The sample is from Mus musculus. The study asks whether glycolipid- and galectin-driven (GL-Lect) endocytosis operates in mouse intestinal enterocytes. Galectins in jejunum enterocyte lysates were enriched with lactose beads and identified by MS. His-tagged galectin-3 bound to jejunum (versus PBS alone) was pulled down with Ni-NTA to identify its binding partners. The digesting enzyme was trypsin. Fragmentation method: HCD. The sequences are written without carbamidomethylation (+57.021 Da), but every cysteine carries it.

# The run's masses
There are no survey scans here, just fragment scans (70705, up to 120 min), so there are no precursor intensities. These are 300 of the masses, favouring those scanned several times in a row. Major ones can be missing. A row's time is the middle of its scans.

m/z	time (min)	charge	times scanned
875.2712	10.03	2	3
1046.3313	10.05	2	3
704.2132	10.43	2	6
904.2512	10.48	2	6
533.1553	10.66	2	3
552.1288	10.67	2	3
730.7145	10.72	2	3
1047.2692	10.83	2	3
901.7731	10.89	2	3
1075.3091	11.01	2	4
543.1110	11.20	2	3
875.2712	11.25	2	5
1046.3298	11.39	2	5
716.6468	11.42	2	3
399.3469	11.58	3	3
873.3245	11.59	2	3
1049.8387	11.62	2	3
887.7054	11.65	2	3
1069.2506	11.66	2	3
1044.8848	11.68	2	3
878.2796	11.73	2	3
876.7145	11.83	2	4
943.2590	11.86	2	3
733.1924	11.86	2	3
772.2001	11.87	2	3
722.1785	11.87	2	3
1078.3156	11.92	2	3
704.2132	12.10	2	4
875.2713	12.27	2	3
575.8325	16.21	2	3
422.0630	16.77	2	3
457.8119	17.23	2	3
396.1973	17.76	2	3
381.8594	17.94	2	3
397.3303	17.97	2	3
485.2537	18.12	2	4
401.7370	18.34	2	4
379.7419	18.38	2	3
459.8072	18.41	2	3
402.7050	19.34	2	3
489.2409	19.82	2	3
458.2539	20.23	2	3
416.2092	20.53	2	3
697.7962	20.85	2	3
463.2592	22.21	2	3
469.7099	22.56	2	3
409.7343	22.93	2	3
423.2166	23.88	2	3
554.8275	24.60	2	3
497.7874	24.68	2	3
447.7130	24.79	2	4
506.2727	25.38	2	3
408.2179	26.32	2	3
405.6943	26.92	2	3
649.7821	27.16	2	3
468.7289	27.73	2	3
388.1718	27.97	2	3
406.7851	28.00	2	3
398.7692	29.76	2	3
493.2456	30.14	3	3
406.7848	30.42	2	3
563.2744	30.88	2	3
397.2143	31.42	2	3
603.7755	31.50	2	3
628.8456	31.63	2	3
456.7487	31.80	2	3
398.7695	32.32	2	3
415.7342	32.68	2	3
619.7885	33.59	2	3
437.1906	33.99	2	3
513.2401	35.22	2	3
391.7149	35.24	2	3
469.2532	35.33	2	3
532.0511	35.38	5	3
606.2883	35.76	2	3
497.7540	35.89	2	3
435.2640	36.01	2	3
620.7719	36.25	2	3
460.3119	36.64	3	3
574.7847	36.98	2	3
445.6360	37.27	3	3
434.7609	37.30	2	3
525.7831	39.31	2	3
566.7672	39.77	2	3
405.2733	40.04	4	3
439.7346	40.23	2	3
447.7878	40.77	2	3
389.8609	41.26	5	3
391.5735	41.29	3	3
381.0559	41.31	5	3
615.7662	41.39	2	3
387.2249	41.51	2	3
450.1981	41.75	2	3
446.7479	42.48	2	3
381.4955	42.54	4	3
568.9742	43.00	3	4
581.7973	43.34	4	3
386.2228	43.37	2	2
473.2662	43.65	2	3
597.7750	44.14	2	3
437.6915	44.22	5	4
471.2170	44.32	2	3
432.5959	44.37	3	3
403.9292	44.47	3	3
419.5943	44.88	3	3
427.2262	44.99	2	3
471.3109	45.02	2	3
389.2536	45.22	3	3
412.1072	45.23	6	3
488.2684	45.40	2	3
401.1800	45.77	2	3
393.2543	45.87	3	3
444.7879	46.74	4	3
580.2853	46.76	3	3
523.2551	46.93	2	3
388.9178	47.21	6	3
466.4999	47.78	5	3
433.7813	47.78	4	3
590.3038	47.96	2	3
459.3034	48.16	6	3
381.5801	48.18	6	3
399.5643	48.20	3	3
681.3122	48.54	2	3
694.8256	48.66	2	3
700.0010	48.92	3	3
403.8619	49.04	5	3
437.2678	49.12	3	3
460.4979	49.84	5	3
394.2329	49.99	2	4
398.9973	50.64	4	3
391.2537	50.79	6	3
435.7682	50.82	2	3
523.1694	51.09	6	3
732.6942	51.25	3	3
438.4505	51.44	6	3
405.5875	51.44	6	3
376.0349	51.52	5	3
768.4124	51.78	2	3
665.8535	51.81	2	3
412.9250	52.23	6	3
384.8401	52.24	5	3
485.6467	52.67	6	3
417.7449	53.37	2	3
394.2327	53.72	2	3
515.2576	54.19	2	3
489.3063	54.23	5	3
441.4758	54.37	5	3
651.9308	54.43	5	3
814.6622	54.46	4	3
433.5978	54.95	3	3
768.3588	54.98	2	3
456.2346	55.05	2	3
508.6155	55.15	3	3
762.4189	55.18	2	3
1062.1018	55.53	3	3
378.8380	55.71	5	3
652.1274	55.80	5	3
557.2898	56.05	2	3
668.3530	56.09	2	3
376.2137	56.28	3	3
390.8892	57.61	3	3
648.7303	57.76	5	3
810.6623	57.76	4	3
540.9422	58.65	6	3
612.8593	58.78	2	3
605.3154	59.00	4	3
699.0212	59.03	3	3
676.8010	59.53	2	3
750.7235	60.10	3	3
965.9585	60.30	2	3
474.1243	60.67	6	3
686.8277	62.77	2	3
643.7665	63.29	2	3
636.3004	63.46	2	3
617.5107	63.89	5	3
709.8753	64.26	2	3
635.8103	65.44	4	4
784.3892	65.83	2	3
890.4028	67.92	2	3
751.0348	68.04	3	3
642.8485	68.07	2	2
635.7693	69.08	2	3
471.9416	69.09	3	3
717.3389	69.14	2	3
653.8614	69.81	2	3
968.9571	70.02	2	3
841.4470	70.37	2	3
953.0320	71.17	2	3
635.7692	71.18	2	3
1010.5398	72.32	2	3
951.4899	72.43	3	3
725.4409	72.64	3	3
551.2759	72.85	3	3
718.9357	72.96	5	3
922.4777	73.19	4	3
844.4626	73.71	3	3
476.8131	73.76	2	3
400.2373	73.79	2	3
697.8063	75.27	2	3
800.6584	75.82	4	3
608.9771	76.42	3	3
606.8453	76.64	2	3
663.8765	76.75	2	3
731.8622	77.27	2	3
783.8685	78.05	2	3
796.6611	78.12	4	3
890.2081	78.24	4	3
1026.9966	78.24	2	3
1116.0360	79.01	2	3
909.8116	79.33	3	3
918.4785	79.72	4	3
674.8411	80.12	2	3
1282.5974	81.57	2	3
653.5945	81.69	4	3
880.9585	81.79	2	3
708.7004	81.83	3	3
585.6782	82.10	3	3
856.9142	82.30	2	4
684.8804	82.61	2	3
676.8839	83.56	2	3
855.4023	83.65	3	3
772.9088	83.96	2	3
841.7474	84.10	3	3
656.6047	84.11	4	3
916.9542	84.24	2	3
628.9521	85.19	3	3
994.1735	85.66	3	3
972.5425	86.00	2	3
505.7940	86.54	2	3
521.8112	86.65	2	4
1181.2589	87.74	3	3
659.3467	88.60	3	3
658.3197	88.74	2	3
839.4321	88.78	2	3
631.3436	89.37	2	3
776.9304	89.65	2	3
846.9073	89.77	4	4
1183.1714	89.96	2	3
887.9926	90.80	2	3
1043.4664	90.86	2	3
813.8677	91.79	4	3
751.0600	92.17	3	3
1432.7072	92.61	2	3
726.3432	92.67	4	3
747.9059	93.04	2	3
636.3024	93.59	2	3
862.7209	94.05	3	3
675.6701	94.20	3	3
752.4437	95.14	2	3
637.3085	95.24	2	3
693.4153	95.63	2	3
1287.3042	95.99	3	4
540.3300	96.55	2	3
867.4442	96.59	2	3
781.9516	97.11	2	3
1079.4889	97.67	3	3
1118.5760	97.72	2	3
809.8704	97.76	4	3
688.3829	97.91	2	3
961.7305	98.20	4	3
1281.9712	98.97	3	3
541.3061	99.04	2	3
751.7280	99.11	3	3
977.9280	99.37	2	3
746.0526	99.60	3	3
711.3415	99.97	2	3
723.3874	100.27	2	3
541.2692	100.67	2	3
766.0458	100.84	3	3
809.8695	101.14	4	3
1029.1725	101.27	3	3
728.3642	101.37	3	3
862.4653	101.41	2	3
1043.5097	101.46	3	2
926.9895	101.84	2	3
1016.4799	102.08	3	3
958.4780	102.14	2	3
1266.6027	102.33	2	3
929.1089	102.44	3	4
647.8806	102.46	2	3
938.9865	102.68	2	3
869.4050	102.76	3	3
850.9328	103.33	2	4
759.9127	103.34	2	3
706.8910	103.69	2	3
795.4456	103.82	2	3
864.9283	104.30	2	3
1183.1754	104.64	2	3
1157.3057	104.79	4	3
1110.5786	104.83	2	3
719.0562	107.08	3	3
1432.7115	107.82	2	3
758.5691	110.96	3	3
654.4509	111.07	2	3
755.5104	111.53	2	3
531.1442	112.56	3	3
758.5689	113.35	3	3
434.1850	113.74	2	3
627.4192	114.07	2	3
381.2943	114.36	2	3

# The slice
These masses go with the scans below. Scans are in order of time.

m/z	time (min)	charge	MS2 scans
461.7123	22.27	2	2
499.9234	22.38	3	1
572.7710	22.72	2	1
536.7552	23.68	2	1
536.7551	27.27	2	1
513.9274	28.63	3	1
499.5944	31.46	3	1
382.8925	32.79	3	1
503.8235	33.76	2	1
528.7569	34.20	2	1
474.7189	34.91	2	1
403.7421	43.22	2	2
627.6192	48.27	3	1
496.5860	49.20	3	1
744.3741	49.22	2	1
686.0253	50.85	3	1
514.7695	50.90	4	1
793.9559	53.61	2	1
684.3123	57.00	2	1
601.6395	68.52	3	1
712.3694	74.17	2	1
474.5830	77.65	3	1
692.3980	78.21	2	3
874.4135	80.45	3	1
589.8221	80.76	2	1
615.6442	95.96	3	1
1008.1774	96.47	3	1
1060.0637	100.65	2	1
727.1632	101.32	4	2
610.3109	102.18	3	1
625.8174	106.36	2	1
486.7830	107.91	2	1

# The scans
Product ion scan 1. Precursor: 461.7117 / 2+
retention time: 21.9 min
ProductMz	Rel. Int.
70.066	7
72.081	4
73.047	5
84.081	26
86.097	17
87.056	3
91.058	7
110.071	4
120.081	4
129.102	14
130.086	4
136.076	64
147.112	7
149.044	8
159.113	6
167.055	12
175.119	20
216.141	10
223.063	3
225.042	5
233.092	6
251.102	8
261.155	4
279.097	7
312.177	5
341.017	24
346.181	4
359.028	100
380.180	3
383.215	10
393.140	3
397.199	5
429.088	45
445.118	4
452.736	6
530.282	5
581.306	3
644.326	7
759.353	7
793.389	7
Rank 1: YDNFAHR - 0.99
Ions assigned:
imm(Y) 136.076
y1 175.119
y3 383.215
a2 251.102
y5 644.326
y6 759.353
b2 279.097
y2 312.177
y4 530.282
imm(H) 110.071
imm(F) 120.081
y6^2+ 380.180
imm(N) 87.056
b3 393.140

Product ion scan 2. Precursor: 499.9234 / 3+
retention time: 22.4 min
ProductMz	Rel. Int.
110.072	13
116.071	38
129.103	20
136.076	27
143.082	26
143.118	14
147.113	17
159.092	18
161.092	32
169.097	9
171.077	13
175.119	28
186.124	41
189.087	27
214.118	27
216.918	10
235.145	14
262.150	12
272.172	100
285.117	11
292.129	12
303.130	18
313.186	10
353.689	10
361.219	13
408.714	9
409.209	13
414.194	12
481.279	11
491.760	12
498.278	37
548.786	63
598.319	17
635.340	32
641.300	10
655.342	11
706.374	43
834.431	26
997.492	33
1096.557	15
Rank 1: STNVVYQAHHVSR - 0.99
Ions assigned:
y9^2+ 548.786
y6 706.374
int. NV-28 186.124
y4 498.278
y8 997.492
a2 161.092
y5 635.340
y1 175.119
imm(Y) 136.076
int. NV 214.118
b2 189.087
y7 834.431
b3 303.130
y10^2+ 598.319
y9 1096.557
y3 361.219
b2-18 171.077
y7-17^2+ 409.209
imm(H) 110.072
y2 262.150
int. YQ 292.129
b3-18 285.117
y11^2+ 655.342
int. NVV 313.186
y6^2+ 353.689
y7-18^2+ 408.714

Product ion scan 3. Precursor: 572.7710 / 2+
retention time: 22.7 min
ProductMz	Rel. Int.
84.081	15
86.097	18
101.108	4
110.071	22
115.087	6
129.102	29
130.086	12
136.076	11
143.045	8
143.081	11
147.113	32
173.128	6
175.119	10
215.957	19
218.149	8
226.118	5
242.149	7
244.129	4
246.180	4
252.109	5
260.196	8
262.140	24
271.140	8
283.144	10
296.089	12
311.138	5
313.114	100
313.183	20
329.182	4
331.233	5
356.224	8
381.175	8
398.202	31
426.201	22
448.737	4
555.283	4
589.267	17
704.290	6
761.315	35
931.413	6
Rank 1: AAAGLGDGGGGGER - 0.99
Ions assigned:
y9 761.315
imm(L/I) 86.097
y7 589.267
b2 143.081
y1 175.119
b4 271.140
int. AGL 242.149
a2 115.087
y8 704.290
y11 931.413

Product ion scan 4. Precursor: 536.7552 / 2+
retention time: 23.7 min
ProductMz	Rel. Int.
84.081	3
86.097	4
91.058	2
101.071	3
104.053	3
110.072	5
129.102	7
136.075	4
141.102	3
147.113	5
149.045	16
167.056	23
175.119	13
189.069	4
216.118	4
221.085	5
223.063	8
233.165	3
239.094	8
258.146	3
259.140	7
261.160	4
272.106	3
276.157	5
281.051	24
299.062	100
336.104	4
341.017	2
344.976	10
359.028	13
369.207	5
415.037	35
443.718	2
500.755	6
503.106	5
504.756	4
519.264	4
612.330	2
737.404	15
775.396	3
Rank 1: MGM[+15.9949]PSGLAHR - 0.85; M[+15.9949]GMPSGLAHR - 0.05
The doubt is over which residue is modified.
Ions assigned (top candidate):
y7 737.404
y1 175.119
y7^2+ 369.207
imm(H) 110.072
b2 189.069
b3 336.104
p-64^2+ 504.756
imm(L/I) 86.097
b3-64 272.106
imm(M) 104.053

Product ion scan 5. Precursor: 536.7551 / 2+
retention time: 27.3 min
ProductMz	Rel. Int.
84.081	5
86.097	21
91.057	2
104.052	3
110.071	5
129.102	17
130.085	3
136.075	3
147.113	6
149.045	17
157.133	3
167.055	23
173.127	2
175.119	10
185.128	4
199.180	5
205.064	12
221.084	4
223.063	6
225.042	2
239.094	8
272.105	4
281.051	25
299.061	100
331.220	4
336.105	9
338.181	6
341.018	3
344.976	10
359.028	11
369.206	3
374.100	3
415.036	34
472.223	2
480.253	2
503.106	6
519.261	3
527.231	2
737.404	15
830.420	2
Same precursor as scan 4, but 4 min later. A modification may sit on another residue here, which would move the fragments between the two sites. Recurring here: that scan's b3, y1, y7 and y7^2+.
Rank 1: M[+15.9949]GMPSGLAHR - 0.90
Ions assigned:
imm(L/I) 86.097
y7 737.404
b2 205.064
y1 175.119
b3 336.105
imm(H) 110.071
b3-64 272.105
imm(M) 104.052
y7^2+ 369.206

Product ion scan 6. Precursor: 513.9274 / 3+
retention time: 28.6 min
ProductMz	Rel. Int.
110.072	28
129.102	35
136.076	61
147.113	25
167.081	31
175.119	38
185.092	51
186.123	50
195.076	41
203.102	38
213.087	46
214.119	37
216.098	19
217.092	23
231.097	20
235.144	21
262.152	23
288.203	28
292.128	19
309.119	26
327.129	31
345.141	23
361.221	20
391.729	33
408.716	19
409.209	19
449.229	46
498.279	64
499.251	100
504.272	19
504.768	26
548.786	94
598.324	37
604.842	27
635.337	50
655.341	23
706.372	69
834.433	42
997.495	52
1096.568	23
Relative to scan 2, this peptide measures about 42.01 Da heavier. The peaks in common include scan 2's y5, y6, y7, y8, y9, y9^2+, y10^2+ and y11^2+. Shifted by that mass: that scan's b2 to 231.097, b3 to 345.141.
Rank 1: [+42.0106]-STNVVYQAHHVSR - 0.85; another sequence or form - 0.15
Ions assigned:
y8^2+ 499.251
y9^2+ 548.786
y6 706.372
y4 498.279
imm(Y) 136.076
y8 997.495
y5 635.337
int. NV-28 186.123
b2-18 213.087
y7 834.433
a2 203.102
y1 175.119
int. NV 214.119
y10^2+ 598.324
b3-18 327.129
imm(H) 110.072
b3 345.141
y2 262.152
y9 1096.568
y11^2+ 655.341
b2 231.097
y3 361.221
y7-18^2+ 408.716
int. YQ 292.128
y7-17^2+ 409.209
int. TN 216.098

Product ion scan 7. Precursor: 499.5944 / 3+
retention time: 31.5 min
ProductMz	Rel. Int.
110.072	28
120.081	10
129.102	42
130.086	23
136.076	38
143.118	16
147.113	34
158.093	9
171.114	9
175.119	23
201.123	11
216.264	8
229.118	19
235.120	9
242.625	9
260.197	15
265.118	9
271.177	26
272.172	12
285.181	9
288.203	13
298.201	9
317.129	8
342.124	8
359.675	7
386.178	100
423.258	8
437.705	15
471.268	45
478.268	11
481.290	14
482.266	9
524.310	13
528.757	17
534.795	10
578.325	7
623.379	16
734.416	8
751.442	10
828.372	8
Rank 1: M[+15.9949]GHPHGLQVTYLK - 0.99
Ions assigned:
y1-18 129.102
imm(Y) 136.076
y1 147.113
imm(H) 110.072
y1-17 130.086
b10-18^2+ 528.757
y5 623.379
b8^2+ 437.705
y2 260.197
y4 524.310
y6 751.442
b6^2+ 317.129
y6-17 734.416
b3 342.124
y3 423.258
y10^2+ 578.325

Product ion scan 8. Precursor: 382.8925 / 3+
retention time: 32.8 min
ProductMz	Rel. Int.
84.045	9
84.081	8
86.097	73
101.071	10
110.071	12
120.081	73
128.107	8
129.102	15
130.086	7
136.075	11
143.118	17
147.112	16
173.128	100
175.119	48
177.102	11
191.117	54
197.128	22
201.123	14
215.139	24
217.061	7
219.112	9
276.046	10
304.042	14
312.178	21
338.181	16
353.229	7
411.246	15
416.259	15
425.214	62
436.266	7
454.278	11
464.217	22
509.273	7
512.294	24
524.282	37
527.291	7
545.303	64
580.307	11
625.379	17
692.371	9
Rank 1: not identified

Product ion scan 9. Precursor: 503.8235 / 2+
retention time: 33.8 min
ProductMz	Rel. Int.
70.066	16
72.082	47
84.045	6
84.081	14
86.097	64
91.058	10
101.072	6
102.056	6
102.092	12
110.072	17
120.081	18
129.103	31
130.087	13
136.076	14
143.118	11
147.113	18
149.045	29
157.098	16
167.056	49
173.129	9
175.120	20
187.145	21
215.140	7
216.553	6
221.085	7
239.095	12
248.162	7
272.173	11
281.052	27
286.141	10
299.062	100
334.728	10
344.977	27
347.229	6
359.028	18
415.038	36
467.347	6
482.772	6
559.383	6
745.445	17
Rank 1: KRYLVSIK - 0.50; another sequence or form - 0.50
Ions assigned:
imm(L/I) 86.097
imm(V) 72.082
y1-18 129.103
y1 147.113
imm(K-17) 84.081
imm(Y) 136.076
y1-17 130.087
b4-18^2+ 272.173
y4-17^2+ 215.140
y5 559.383
y3 347.229

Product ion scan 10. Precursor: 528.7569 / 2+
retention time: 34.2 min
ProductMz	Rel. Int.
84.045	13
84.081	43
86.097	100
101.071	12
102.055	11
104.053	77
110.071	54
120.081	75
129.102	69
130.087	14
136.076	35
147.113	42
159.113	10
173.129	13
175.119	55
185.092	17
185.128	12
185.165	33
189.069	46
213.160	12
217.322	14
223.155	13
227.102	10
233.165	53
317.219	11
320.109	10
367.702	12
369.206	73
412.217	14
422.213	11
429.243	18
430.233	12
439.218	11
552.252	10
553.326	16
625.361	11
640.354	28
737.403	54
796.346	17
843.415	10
Against scan 5, the neutral mass is about 16.00 Da lighter. Shared peaks include that scan's y1, y7 and y7^2+. Shifted by that mass: scan 5's b2 to 189.069, b3 to 320.109.
Rank 1: MGMPSGLAHR - 0.99
Ions assigned:
imm(L/I) 86.097
imm(M) 104.053
y7^2+ 369.206
y1 175.119
imm(H) 110.071
y7 737.403
b2 189.069
y6 640.354
int. PS 185.092
int. LA 185.128
b3 320.109

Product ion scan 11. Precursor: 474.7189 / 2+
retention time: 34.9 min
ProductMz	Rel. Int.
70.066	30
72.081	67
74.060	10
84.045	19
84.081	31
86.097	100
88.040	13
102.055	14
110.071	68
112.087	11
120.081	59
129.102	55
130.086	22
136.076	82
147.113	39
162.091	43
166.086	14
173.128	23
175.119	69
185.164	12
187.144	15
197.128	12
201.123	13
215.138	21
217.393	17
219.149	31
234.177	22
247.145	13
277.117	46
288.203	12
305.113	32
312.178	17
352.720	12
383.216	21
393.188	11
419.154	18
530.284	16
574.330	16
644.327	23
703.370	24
Against scan 1, this peptide measures about 26.01 Da heavier. Shared peaks include scan 1's y1, y2, y3, y4 and y5. Shifted by that mass: that scan's b2 to 305.113, b3 to 419.154.
Rank 1: [+26.0157]-YDNFAHR - 0.75; another sequence or form - 0.25
Ions assigned:
imm(Y) 136.076
y1 175.119
imm(H) 110.071
imm(F) 120.081
a2 277.117
a1 162.091
b2 305.113
y5 644.327
y3 383.216
b3 419.154
y2 312.178
y4 530.284
imm(D) 88.040
imm(R-17) 112.087

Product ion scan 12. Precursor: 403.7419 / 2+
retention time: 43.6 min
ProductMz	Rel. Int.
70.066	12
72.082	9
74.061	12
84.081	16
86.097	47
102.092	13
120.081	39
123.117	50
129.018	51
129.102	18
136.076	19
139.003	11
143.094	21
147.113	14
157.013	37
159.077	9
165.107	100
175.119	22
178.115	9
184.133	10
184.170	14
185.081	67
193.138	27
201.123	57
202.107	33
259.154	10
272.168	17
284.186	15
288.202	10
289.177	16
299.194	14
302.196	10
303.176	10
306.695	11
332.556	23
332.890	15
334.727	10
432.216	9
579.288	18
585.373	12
Rank 1: unidentified

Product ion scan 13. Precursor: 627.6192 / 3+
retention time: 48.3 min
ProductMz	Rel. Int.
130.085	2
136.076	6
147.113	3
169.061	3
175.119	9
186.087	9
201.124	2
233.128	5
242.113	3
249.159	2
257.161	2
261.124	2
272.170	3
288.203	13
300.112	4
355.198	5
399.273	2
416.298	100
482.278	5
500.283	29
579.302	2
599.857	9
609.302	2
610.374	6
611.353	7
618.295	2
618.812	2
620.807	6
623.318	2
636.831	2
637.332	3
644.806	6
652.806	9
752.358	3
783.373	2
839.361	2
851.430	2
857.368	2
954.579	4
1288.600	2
Rank 1: GQM[+15.9949]PYPGMSNHETFLR - 0.65; GQMPYPGM[+15.9949]SNHETFLR - 0.25
The doubt is over which residue is modified.
Ions assigned (top candidate):
y2 288.203
b2 186.087
y1 175.119
y11^2+ 644.806
imm(Y) 136.076
b2-17 169.061
y11 1288.600

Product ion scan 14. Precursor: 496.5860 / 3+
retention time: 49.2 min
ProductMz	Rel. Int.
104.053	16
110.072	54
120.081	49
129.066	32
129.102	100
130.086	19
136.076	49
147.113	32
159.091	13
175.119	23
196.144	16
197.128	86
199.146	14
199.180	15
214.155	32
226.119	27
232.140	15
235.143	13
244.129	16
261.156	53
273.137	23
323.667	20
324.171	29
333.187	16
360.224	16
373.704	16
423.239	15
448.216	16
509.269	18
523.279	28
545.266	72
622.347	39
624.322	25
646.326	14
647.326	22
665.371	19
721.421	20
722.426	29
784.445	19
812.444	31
Rank 1: [+26.0157]-LSNRPAFMPSEGR - 0.80; another sequence or form - 0.20
Ions assigned:
y5 545.266
imm(F) 120.081
b7 812.444
y5^2+ 273.137
y1 175.119
a7 784.445
b6 665.371
imm(M) 104.053
b6^2+ 333.187
y4 448.216
y2 232.140
a2 199.146

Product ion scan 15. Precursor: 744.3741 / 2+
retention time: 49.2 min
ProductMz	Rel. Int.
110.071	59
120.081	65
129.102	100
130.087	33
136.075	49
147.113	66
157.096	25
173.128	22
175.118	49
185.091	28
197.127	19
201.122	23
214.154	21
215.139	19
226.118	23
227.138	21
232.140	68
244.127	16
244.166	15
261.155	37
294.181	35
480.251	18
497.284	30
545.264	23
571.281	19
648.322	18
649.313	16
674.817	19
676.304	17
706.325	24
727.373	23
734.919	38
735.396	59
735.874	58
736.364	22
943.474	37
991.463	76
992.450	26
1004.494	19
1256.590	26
Rank 1: [+26.0157]-LSNRPAFMPSEGR - 0.85; another sequence or form - 0.15
Ions assigned:
y9 991.463
y2 232.140
imm(F) 120.081
y1 175.118
b8 943.474
b4 497.284
b11 1256.590
y5 545.264
b2 227.138
y12^2+ 674.817
b4-17 480.251
y6 676.304

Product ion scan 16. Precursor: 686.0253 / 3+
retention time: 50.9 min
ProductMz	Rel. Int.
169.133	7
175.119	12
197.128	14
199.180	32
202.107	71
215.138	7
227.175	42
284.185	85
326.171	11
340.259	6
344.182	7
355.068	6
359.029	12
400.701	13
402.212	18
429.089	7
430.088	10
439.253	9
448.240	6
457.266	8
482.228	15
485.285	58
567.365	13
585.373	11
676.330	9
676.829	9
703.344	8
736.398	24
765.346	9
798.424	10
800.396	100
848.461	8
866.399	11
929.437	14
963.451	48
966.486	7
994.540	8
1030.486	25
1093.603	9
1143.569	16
Rank 1: FGKHGGTIPVVPTAEFQDR - 0.90
Ions assigned:
y8 963.451
y10-18 1143.569
y8^2+ 482.228
y1 175.119
y7 866.399
b8 798.424
y6 765.346
b11 1093.603
b10 994.540
b9^2+ 448.240

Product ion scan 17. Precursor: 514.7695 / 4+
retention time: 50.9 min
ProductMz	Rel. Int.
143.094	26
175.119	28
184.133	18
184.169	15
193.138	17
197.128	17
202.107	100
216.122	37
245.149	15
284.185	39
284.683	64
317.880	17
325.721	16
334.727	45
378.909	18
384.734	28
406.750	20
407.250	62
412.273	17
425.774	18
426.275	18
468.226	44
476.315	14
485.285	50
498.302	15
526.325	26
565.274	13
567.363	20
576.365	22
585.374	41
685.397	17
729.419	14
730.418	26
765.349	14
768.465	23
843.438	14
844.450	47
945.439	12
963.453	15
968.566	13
The same neutral mass as scan 16, in a different charge state and at about the same time. Recurring here: scan 16's y1, y6 and y8.
Rank 1: FGKHGGTIPVVPTAEFQDR - 0.60; another sequence or form - 0.40
Ions assigned:
y1 175.119
y8 963.453
y6 765.349
y4 565.274
y8-18 945.439

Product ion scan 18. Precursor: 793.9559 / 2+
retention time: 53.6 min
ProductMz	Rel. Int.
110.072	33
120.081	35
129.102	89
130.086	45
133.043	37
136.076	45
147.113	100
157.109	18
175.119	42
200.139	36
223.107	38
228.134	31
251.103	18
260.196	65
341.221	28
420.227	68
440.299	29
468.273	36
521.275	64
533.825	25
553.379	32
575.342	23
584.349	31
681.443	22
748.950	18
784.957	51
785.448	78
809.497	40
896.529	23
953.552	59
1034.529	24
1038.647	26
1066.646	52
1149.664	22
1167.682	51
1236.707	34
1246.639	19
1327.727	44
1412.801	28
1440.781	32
Rank 1: RIAVIGAGASGLTCIK - 0.99
Ions assigned:
y1 147.113
y1-18 129.102
p-17^2+ 785.448
y3 420.227
y2 260.196
y4 521.275
b11 953.552
b12 1066.646
p-18^2+ 784.957
b13 1167.682
y1-17 130.086
b14 1327.727
b9 809.497
imm(C(cam)) 133.043
b11-18^2+ 468.273
b5 553.379
b15 1440.781
b13^2+ 584.349
b4 440.299
y15-18 1412.801
int. AVIG 341.221
a12 1038.647
b12^2+ 533.825
y11 1034.529
b10 896.529
b13-18^2+ 575.342
b7 681.443
b13-18 1149.664

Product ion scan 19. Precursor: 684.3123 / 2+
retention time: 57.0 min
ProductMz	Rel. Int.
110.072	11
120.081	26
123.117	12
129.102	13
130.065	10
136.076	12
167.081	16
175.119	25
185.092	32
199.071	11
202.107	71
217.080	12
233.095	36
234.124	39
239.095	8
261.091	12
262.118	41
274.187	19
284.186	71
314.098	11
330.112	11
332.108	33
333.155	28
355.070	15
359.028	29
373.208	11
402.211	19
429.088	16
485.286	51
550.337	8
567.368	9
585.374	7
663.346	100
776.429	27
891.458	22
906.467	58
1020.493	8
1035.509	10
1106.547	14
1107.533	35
Rank 1: EMSEDLPYEVR - 0.99
Ions assigned:
y5 663.346
a2 233.095
y9 1107.533
int. SED 332.108
y6 776.429
y1 175.119
y7 891.458
y2 274.187
imm(Y) 136.076
b2 261.091
b3-18 330.112
int. SED-18 314.098
y8 1020.493
Looks chimeric with: NFAEPGSDVYLR, 2+, precursor 684.33. Ions: b2 262.118, b3 333.155, y4 550.337, y8 906.467, y9 1035.509, y10 1106.547

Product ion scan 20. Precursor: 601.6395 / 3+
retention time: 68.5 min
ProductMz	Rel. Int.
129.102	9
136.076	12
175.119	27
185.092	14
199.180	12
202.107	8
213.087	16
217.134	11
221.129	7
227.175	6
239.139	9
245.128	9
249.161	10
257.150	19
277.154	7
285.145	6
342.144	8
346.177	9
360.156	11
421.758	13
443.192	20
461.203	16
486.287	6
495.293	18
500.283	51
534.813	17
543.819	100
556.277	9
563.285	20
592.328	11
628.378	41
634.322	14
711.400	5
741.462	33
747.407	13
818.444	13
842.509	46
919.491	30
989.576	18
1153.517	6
Rank 1: ILYLFYEDMKENPK - 0.60; another sequence or form - 0.40
Ions assigned:
imm(Y) 136.076
a2 199.180
y1-18 129.102
b2 227.175
y9 1153.517

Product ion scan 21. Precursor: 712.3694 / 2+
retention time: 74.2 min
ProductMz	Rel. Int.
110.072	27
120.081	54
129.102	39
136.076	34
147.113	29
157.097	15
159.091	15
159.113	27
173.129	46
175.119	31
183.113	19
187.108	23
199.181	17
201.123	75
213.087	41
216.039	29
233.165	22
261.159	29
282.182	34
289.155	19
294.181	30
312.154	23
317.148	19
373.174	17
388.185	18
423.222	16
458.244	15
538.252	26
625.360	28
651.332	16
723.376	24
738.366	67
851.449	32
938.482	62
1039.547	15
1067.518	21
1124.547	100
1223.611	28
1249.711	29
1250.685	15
Rank 1: LSVGESISLDEFK - 0.99
Ions assigned:
y10 1124.547
b2 201.123
y6 738.366
y8 938.482
imm(F) 120.081
a2 173.129
y1-18 129.102
b3-18 282.182
y7 851.449
y2 294.181
y1 147.113
y11 1223.611
int. SV-28 159.113
y4 538.252
int. SV 187.108
y9 1067.518
b2-18 183.113
int. SVGE 373.174
y3 423.222
y5 651.332
int. VG 157.097

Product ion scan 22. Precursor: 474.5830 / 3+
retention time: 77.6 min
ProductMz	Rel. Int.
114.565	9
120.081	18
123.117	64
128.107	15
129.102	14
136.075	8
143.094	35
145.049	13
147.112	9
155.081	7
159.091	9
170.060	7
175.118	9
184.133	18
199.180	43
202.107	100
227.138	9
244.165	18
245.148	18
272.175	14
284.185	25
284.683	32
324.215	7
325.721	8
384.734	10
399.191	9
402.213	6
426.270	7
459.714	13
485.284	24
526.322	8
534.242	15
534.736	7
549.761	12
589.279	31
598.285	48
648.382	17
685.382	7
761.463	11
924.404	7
Rank 1: IIPGVVDGEFLPK plus a calcium ion in place of two protons (+37.947 Da), site not determined - 0.40; another sequence or form - 0.60
Ions assigned:
y11^2+ 598.285
a2 199.180
y11-18^2+ 589.279
imm(F) 120.081
y2 244.165
y1-18 129.102
y10^2+ 549.761
y2-17 227.138
y11^3+ 399.191
y1 147.112
y8-18 924.404

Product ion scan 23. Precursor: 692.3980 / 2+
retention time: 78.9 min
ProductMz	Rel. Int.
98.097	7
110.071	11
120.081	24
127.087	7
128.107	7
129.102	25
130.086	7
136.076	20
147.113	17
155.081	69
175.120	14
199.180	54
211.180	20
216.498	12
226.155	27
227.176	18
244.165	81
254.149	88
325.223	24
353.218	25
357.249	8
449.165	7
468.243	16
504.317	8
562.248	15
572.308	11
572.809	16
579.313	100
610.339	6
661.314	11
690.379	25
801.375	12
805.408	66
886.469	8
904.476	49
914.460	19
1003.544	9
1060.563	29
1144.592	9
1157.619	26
Rank 1: IIPGVVDGEFLPK - 0.99
Ions assigned:
y11^2+ 579.313
int. PGV 254.149
y2 244.165
int. PG 155.081
y7 805.408
a2 199.180
y8 904.476
y10 1060.563
y2-18 226.155
y11 1157.619
y6 690.379
int. PGVV 353.218
y1-18 129.102
imm(F) 120.081
b2 227.176
y1 147.113
int. PGVVD 468.243
y9 1003.544
y8-18 886.469
y4 504.317
y3 357.249
int. DGEF 449.165
int. PG-28 127.087
y1-17 130.086

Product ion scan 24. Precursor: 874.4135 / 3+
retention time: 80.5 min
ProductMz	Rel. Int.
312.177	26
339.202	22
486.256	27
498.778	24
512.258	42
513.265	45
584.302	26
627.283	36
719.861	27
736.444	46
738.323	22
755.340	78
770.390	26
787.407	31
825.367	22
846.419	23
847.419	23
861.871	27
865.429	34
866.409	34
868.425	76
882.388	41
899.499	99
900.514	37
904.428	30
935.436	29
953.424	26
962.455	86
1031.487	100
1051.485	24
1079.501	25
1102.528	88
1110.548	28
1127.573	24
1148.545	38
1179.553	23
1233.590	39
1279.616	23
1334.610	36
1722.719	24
Rank 1: LPLQANVYPMCTMAYIQDAEHR - 0.99
Ions assigned:
y8 1031.487
b8 899.499
y9 1102.528
y6 755.340
y7 868.425
b7 736.444
y4 512.258
y5 627.283
y11 1334.610
b10-17 1110.548
y14^2+ 861.871
y2 312.177
b10 1127.573
y14 1722.719
y6-17 738.323
int. PLQ 339.202

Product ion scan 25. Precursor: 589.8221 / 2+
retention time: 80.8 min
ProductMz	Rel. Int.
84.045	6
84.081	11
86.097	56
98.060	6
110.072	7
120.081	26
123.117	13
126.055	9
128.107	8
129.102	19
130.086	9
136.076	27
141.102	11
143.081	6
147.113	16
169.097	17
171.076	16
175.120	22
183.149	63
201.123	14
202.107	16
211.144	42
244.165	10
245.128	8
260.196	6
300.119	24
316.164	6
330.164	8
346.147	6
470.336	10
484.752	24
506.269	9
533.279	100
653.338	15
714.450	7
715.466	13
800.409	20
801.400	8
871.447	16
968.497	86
Rank 1: LPPAFFSPFR - 0.99
Ions assigned:
y9^2+ 533.279
y8 968.497
a2 183.149
imm(L/I) 86.097
b2 211.144
imm(F) 120.081
y8^2+ 484.752
y1 175.120
y6 800.409
int. PA 169.097
y7 871.447
y5 653.338
int. PA-28 141.102
y4 506.269
int. PF 245.128
int. PAF 316.164

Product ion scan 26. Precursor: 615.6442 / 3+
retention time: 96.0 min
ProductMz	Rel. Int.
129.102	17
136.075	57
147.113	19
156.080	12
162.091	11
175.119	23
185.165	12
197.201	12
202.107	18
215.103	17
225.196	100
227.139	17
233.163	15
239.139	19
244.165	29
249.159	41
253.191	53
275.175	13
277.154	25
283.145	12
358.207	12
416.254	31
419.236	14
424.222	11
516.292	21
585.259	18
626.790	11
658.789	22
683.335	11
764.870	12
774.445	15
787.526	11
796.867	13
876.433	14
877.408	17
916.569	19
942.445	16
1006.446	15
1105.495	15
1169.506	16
Rank 1: [+26.0157]-ILYLFYEDM[+15.9949]KENPK - 0.80; another sequence or form - 0.20
Ions assigned:
a2 225.196
imm(Y) 136.075
b2 253.191
int. LY-28 249.159
b3 416.254
y2 244.165
int. LY 277.154
y10^2+ 658.789
y1 147.113
y9^2+ 585.259
y1-18 129.102
y2-17 227.139
y7 877.408
y9 1169.506
y8-64 942.445
y8 1006.446
y12^2+ 796.867
y12-64^2+ 764.870
y3 358.207
y10-64^2+ 626.790
int. YLF 424.222

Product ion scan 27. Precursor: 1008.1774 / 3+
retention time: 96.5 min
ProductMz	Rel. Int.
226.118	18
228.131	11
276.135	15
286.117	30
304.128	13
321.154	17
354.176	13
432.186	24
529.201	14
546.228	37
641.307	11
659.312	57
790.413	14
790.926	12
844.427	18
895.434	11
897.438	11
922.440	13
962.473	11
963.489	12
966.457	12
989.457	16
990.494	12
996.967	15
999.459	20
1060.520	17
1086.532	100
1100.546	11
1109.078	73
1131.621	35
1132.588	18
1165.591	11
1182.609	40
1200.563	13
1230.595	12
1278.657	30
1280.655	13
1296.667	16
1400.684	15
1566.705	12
Rank 1: [+42.0106]-NFQNIFPPSATLHLSNIPPSVSEDDLK - 0.35; another sequence or form - 0.65
Ions assigned:
y10 1086.532
y21^2+ 1109.078
b5 659.312
y22^2+ 1182.609
b4 546.228
b2-18 286.117
b3 432.186
a2 276.135
y13 1400.684
b4-17 529.201
b2 304.128
int. NI 228.131
b5-18 641.307

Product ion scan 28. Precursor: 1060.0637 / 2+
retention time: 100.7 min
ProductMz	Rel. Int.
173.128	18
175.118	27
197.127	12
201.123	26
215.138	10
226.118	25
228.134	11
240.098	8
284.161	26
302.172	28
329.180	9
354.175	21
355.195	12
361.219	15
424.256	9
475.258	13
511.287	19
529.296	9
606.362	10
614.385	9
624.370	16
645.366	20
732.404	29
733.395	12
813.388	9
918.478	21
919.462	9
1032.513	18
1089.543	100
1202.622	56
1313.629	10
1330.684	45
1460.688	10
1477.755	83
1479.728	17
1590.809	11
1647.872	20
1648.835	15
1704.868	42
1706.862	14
Rank 1: TVTLGGIFQLGNWSGLNSVR - 0.99
Ions assigned:
y10 1089.543
y13 1477.755
y11 1202.622
y12 1330.684
y16 1704.868
y7 732.404
b3 302.172
y1 175.118
b3-18 284.161
b2 201.123
y8 918.478
y6 645.366
y15 1647.872
b6-18 511.287
a2 173.128
y9 1032.513
b7-18 624.370
y3 361.219
y4 475.258
int. TL-18 197.127
int. LN 228.134
int. TL 215.138
int. TLGG 329.180
b6 529.296

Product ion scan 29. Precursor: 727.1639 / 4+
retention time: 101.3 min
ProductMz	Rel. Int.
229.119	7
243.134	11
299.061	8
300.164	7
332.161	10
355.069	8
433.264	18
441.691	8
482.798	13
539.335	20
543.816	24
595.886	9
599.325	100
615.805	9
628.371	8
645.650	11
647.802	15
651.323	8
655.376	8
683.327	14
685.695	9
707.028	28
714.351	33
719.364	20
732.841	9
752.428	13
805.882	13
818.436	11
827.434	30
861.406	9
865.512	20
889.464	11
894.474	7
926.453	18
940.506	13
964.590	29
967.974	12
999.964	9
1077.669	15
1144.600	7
Rank 1: GVLRPGTALVLLEAQAATGFIIDPVNNR - 0.90
Ions assigned:
y5 599.325
y6 714.351
y7 827.434
b10 964.590
b9 865.512
b11^2+ 539.335
b9^2+ 433.264
b11 1077.669
y8 940.506
b8 752.428
b10^2+ 482.798
int. LE 243.134
b12^2+ 595.886
y10 1144.600
int. ID 229.119
y5^2+ 300.164

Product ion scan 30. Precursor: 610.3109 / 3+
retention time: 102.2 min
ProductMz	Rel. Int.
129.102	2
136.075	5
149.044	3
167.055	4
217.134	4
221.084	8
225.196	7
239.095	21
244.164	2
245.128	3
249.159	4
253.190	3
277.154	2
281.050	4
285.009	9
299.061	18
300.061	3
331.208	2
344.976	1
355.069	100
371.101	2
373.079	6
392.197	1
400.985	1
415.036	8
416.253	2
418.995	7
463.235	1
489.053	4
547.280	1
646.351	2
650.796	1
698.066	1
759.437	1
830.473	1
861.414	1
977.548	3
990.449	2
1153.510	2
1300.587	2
Rank 1: [+26.0157]-ILYLFYEDMKENPK - 0.40; another sequence or form - 0.60
Ions assigned:
a2 225.196
imm(Y) 136.075
b2 253.190
b3 416.253
y8 990.449
y9 1153.510
y2 244.164
y10 1300.587
y1-18 129.102
y7 861.414
y10^2+ 650.796

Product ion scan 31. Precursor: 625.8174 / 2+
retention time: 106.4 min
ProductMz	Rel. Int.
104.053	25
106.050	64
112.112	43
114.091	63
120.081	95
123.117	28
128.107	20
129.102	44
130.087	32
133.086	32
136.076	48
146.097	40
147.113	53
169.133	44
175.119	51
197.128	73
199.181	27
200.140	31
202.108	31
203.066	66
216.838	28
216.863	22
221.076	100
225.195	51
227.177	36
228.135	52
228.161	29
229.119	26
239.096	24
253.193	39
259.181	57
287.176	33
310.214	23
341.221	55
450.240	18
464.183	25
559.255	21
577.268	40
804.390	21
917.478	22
Rank 1: DGSGFLINLIDS - 0.99
Ions assigned:
y2 221.076
imm(F) 120.081
y2-18 203.066
y1 106.050
int. LIN 341.221
b6 577.268
b5 464.183
b9 917.478
b8 804.390
b6-18 559.255

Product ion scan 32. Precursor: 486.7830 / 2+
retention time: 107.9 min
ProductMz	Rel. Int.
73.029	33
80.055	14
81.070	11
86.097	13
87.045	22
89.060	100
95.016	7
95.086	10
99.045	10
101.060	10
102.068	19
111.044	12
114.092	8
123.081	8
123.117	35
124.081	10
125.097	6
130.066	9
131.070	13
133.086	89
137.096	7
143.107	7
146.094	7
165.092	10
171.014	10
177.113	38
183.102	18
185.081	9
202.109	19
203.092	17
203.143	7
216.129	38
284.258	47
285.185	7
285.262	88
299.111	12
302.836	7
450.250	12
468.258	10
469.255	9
Rank 1: no reliable match

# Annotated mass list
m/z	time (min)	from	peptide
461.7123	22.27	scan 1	YDNFAHR
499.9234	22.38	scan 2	STNVVYQAHHVSR
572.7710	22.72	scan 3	AAAGLGDGGGGGER
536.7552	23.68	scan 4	MGM[+15.9949]PSGLAHR (site uncertain)
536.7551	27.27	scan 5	M[+15.9949]GMPSGLAHR
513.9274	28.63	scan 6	[+42.0106]-STNVVYQAHHVSR
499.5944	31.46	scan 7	M[+15.9949]GHPHGLQVTYLK
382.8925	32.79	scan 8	not assigned
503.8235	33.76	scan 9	KRYLVSIK (uncertain)
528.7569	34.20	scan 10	MGMPSGLAHR
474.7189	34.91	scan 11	[+26.0157]-YDNFAHR (uncertain)
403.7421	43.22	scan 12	not assigned
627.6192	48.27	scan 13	GQM[+15.9949]PYPGMSNHETFLR (site uncertain)
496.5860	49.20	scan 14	[+26.0157]-LSNRPAFMPSEGR (uncertain)
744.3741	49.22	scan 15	[+26.0157]-LSNRPAFMPSEGR
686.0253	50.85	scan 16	FGKHGGTIPVVPTAEFQDR
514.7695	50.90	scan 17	FGKHGGTIPVVPTAEFQDR (uncertain)
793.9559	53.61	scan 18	RIAVIGAGASGLTCIK
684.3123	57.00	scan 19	EMSEDLPYEVR
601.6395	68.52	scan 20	ILYLFYEDMKENPK (uncertain)
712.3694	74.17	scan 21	LSVGESISLDEFK
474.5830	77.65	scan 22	IIPGVVDGEFLPK with a calcium ion in place of two protons (+37.947 Da) (unlocalised) (only a guess)
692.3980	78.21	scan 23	IIPGVVDGEFLPK
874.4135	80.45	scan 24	LPLQANVYPMCTMAYIQDAEHR
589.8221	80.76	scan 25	LPPAFFSPFR
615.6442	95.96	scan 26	[+26.0157]-ILYLFYEDM[+15.9949]KENPK (uncertain)
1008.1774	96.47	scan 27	[+42.0106]-NFQNIFPPSATLHLSNIPPSVSEDDLK (only a guess)
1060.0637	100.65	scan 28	TVTLGGIFQLGNWSGLNSVR
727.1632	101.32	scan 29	GVLRPGTALVLLEAQAATGFIIDPVNNR
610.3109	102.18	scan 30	[+26.0157]-ILYLFYEDMKENPK (only a guess)
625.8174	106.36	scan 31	DGSGFLINLIDS
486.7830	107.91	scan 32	not assigned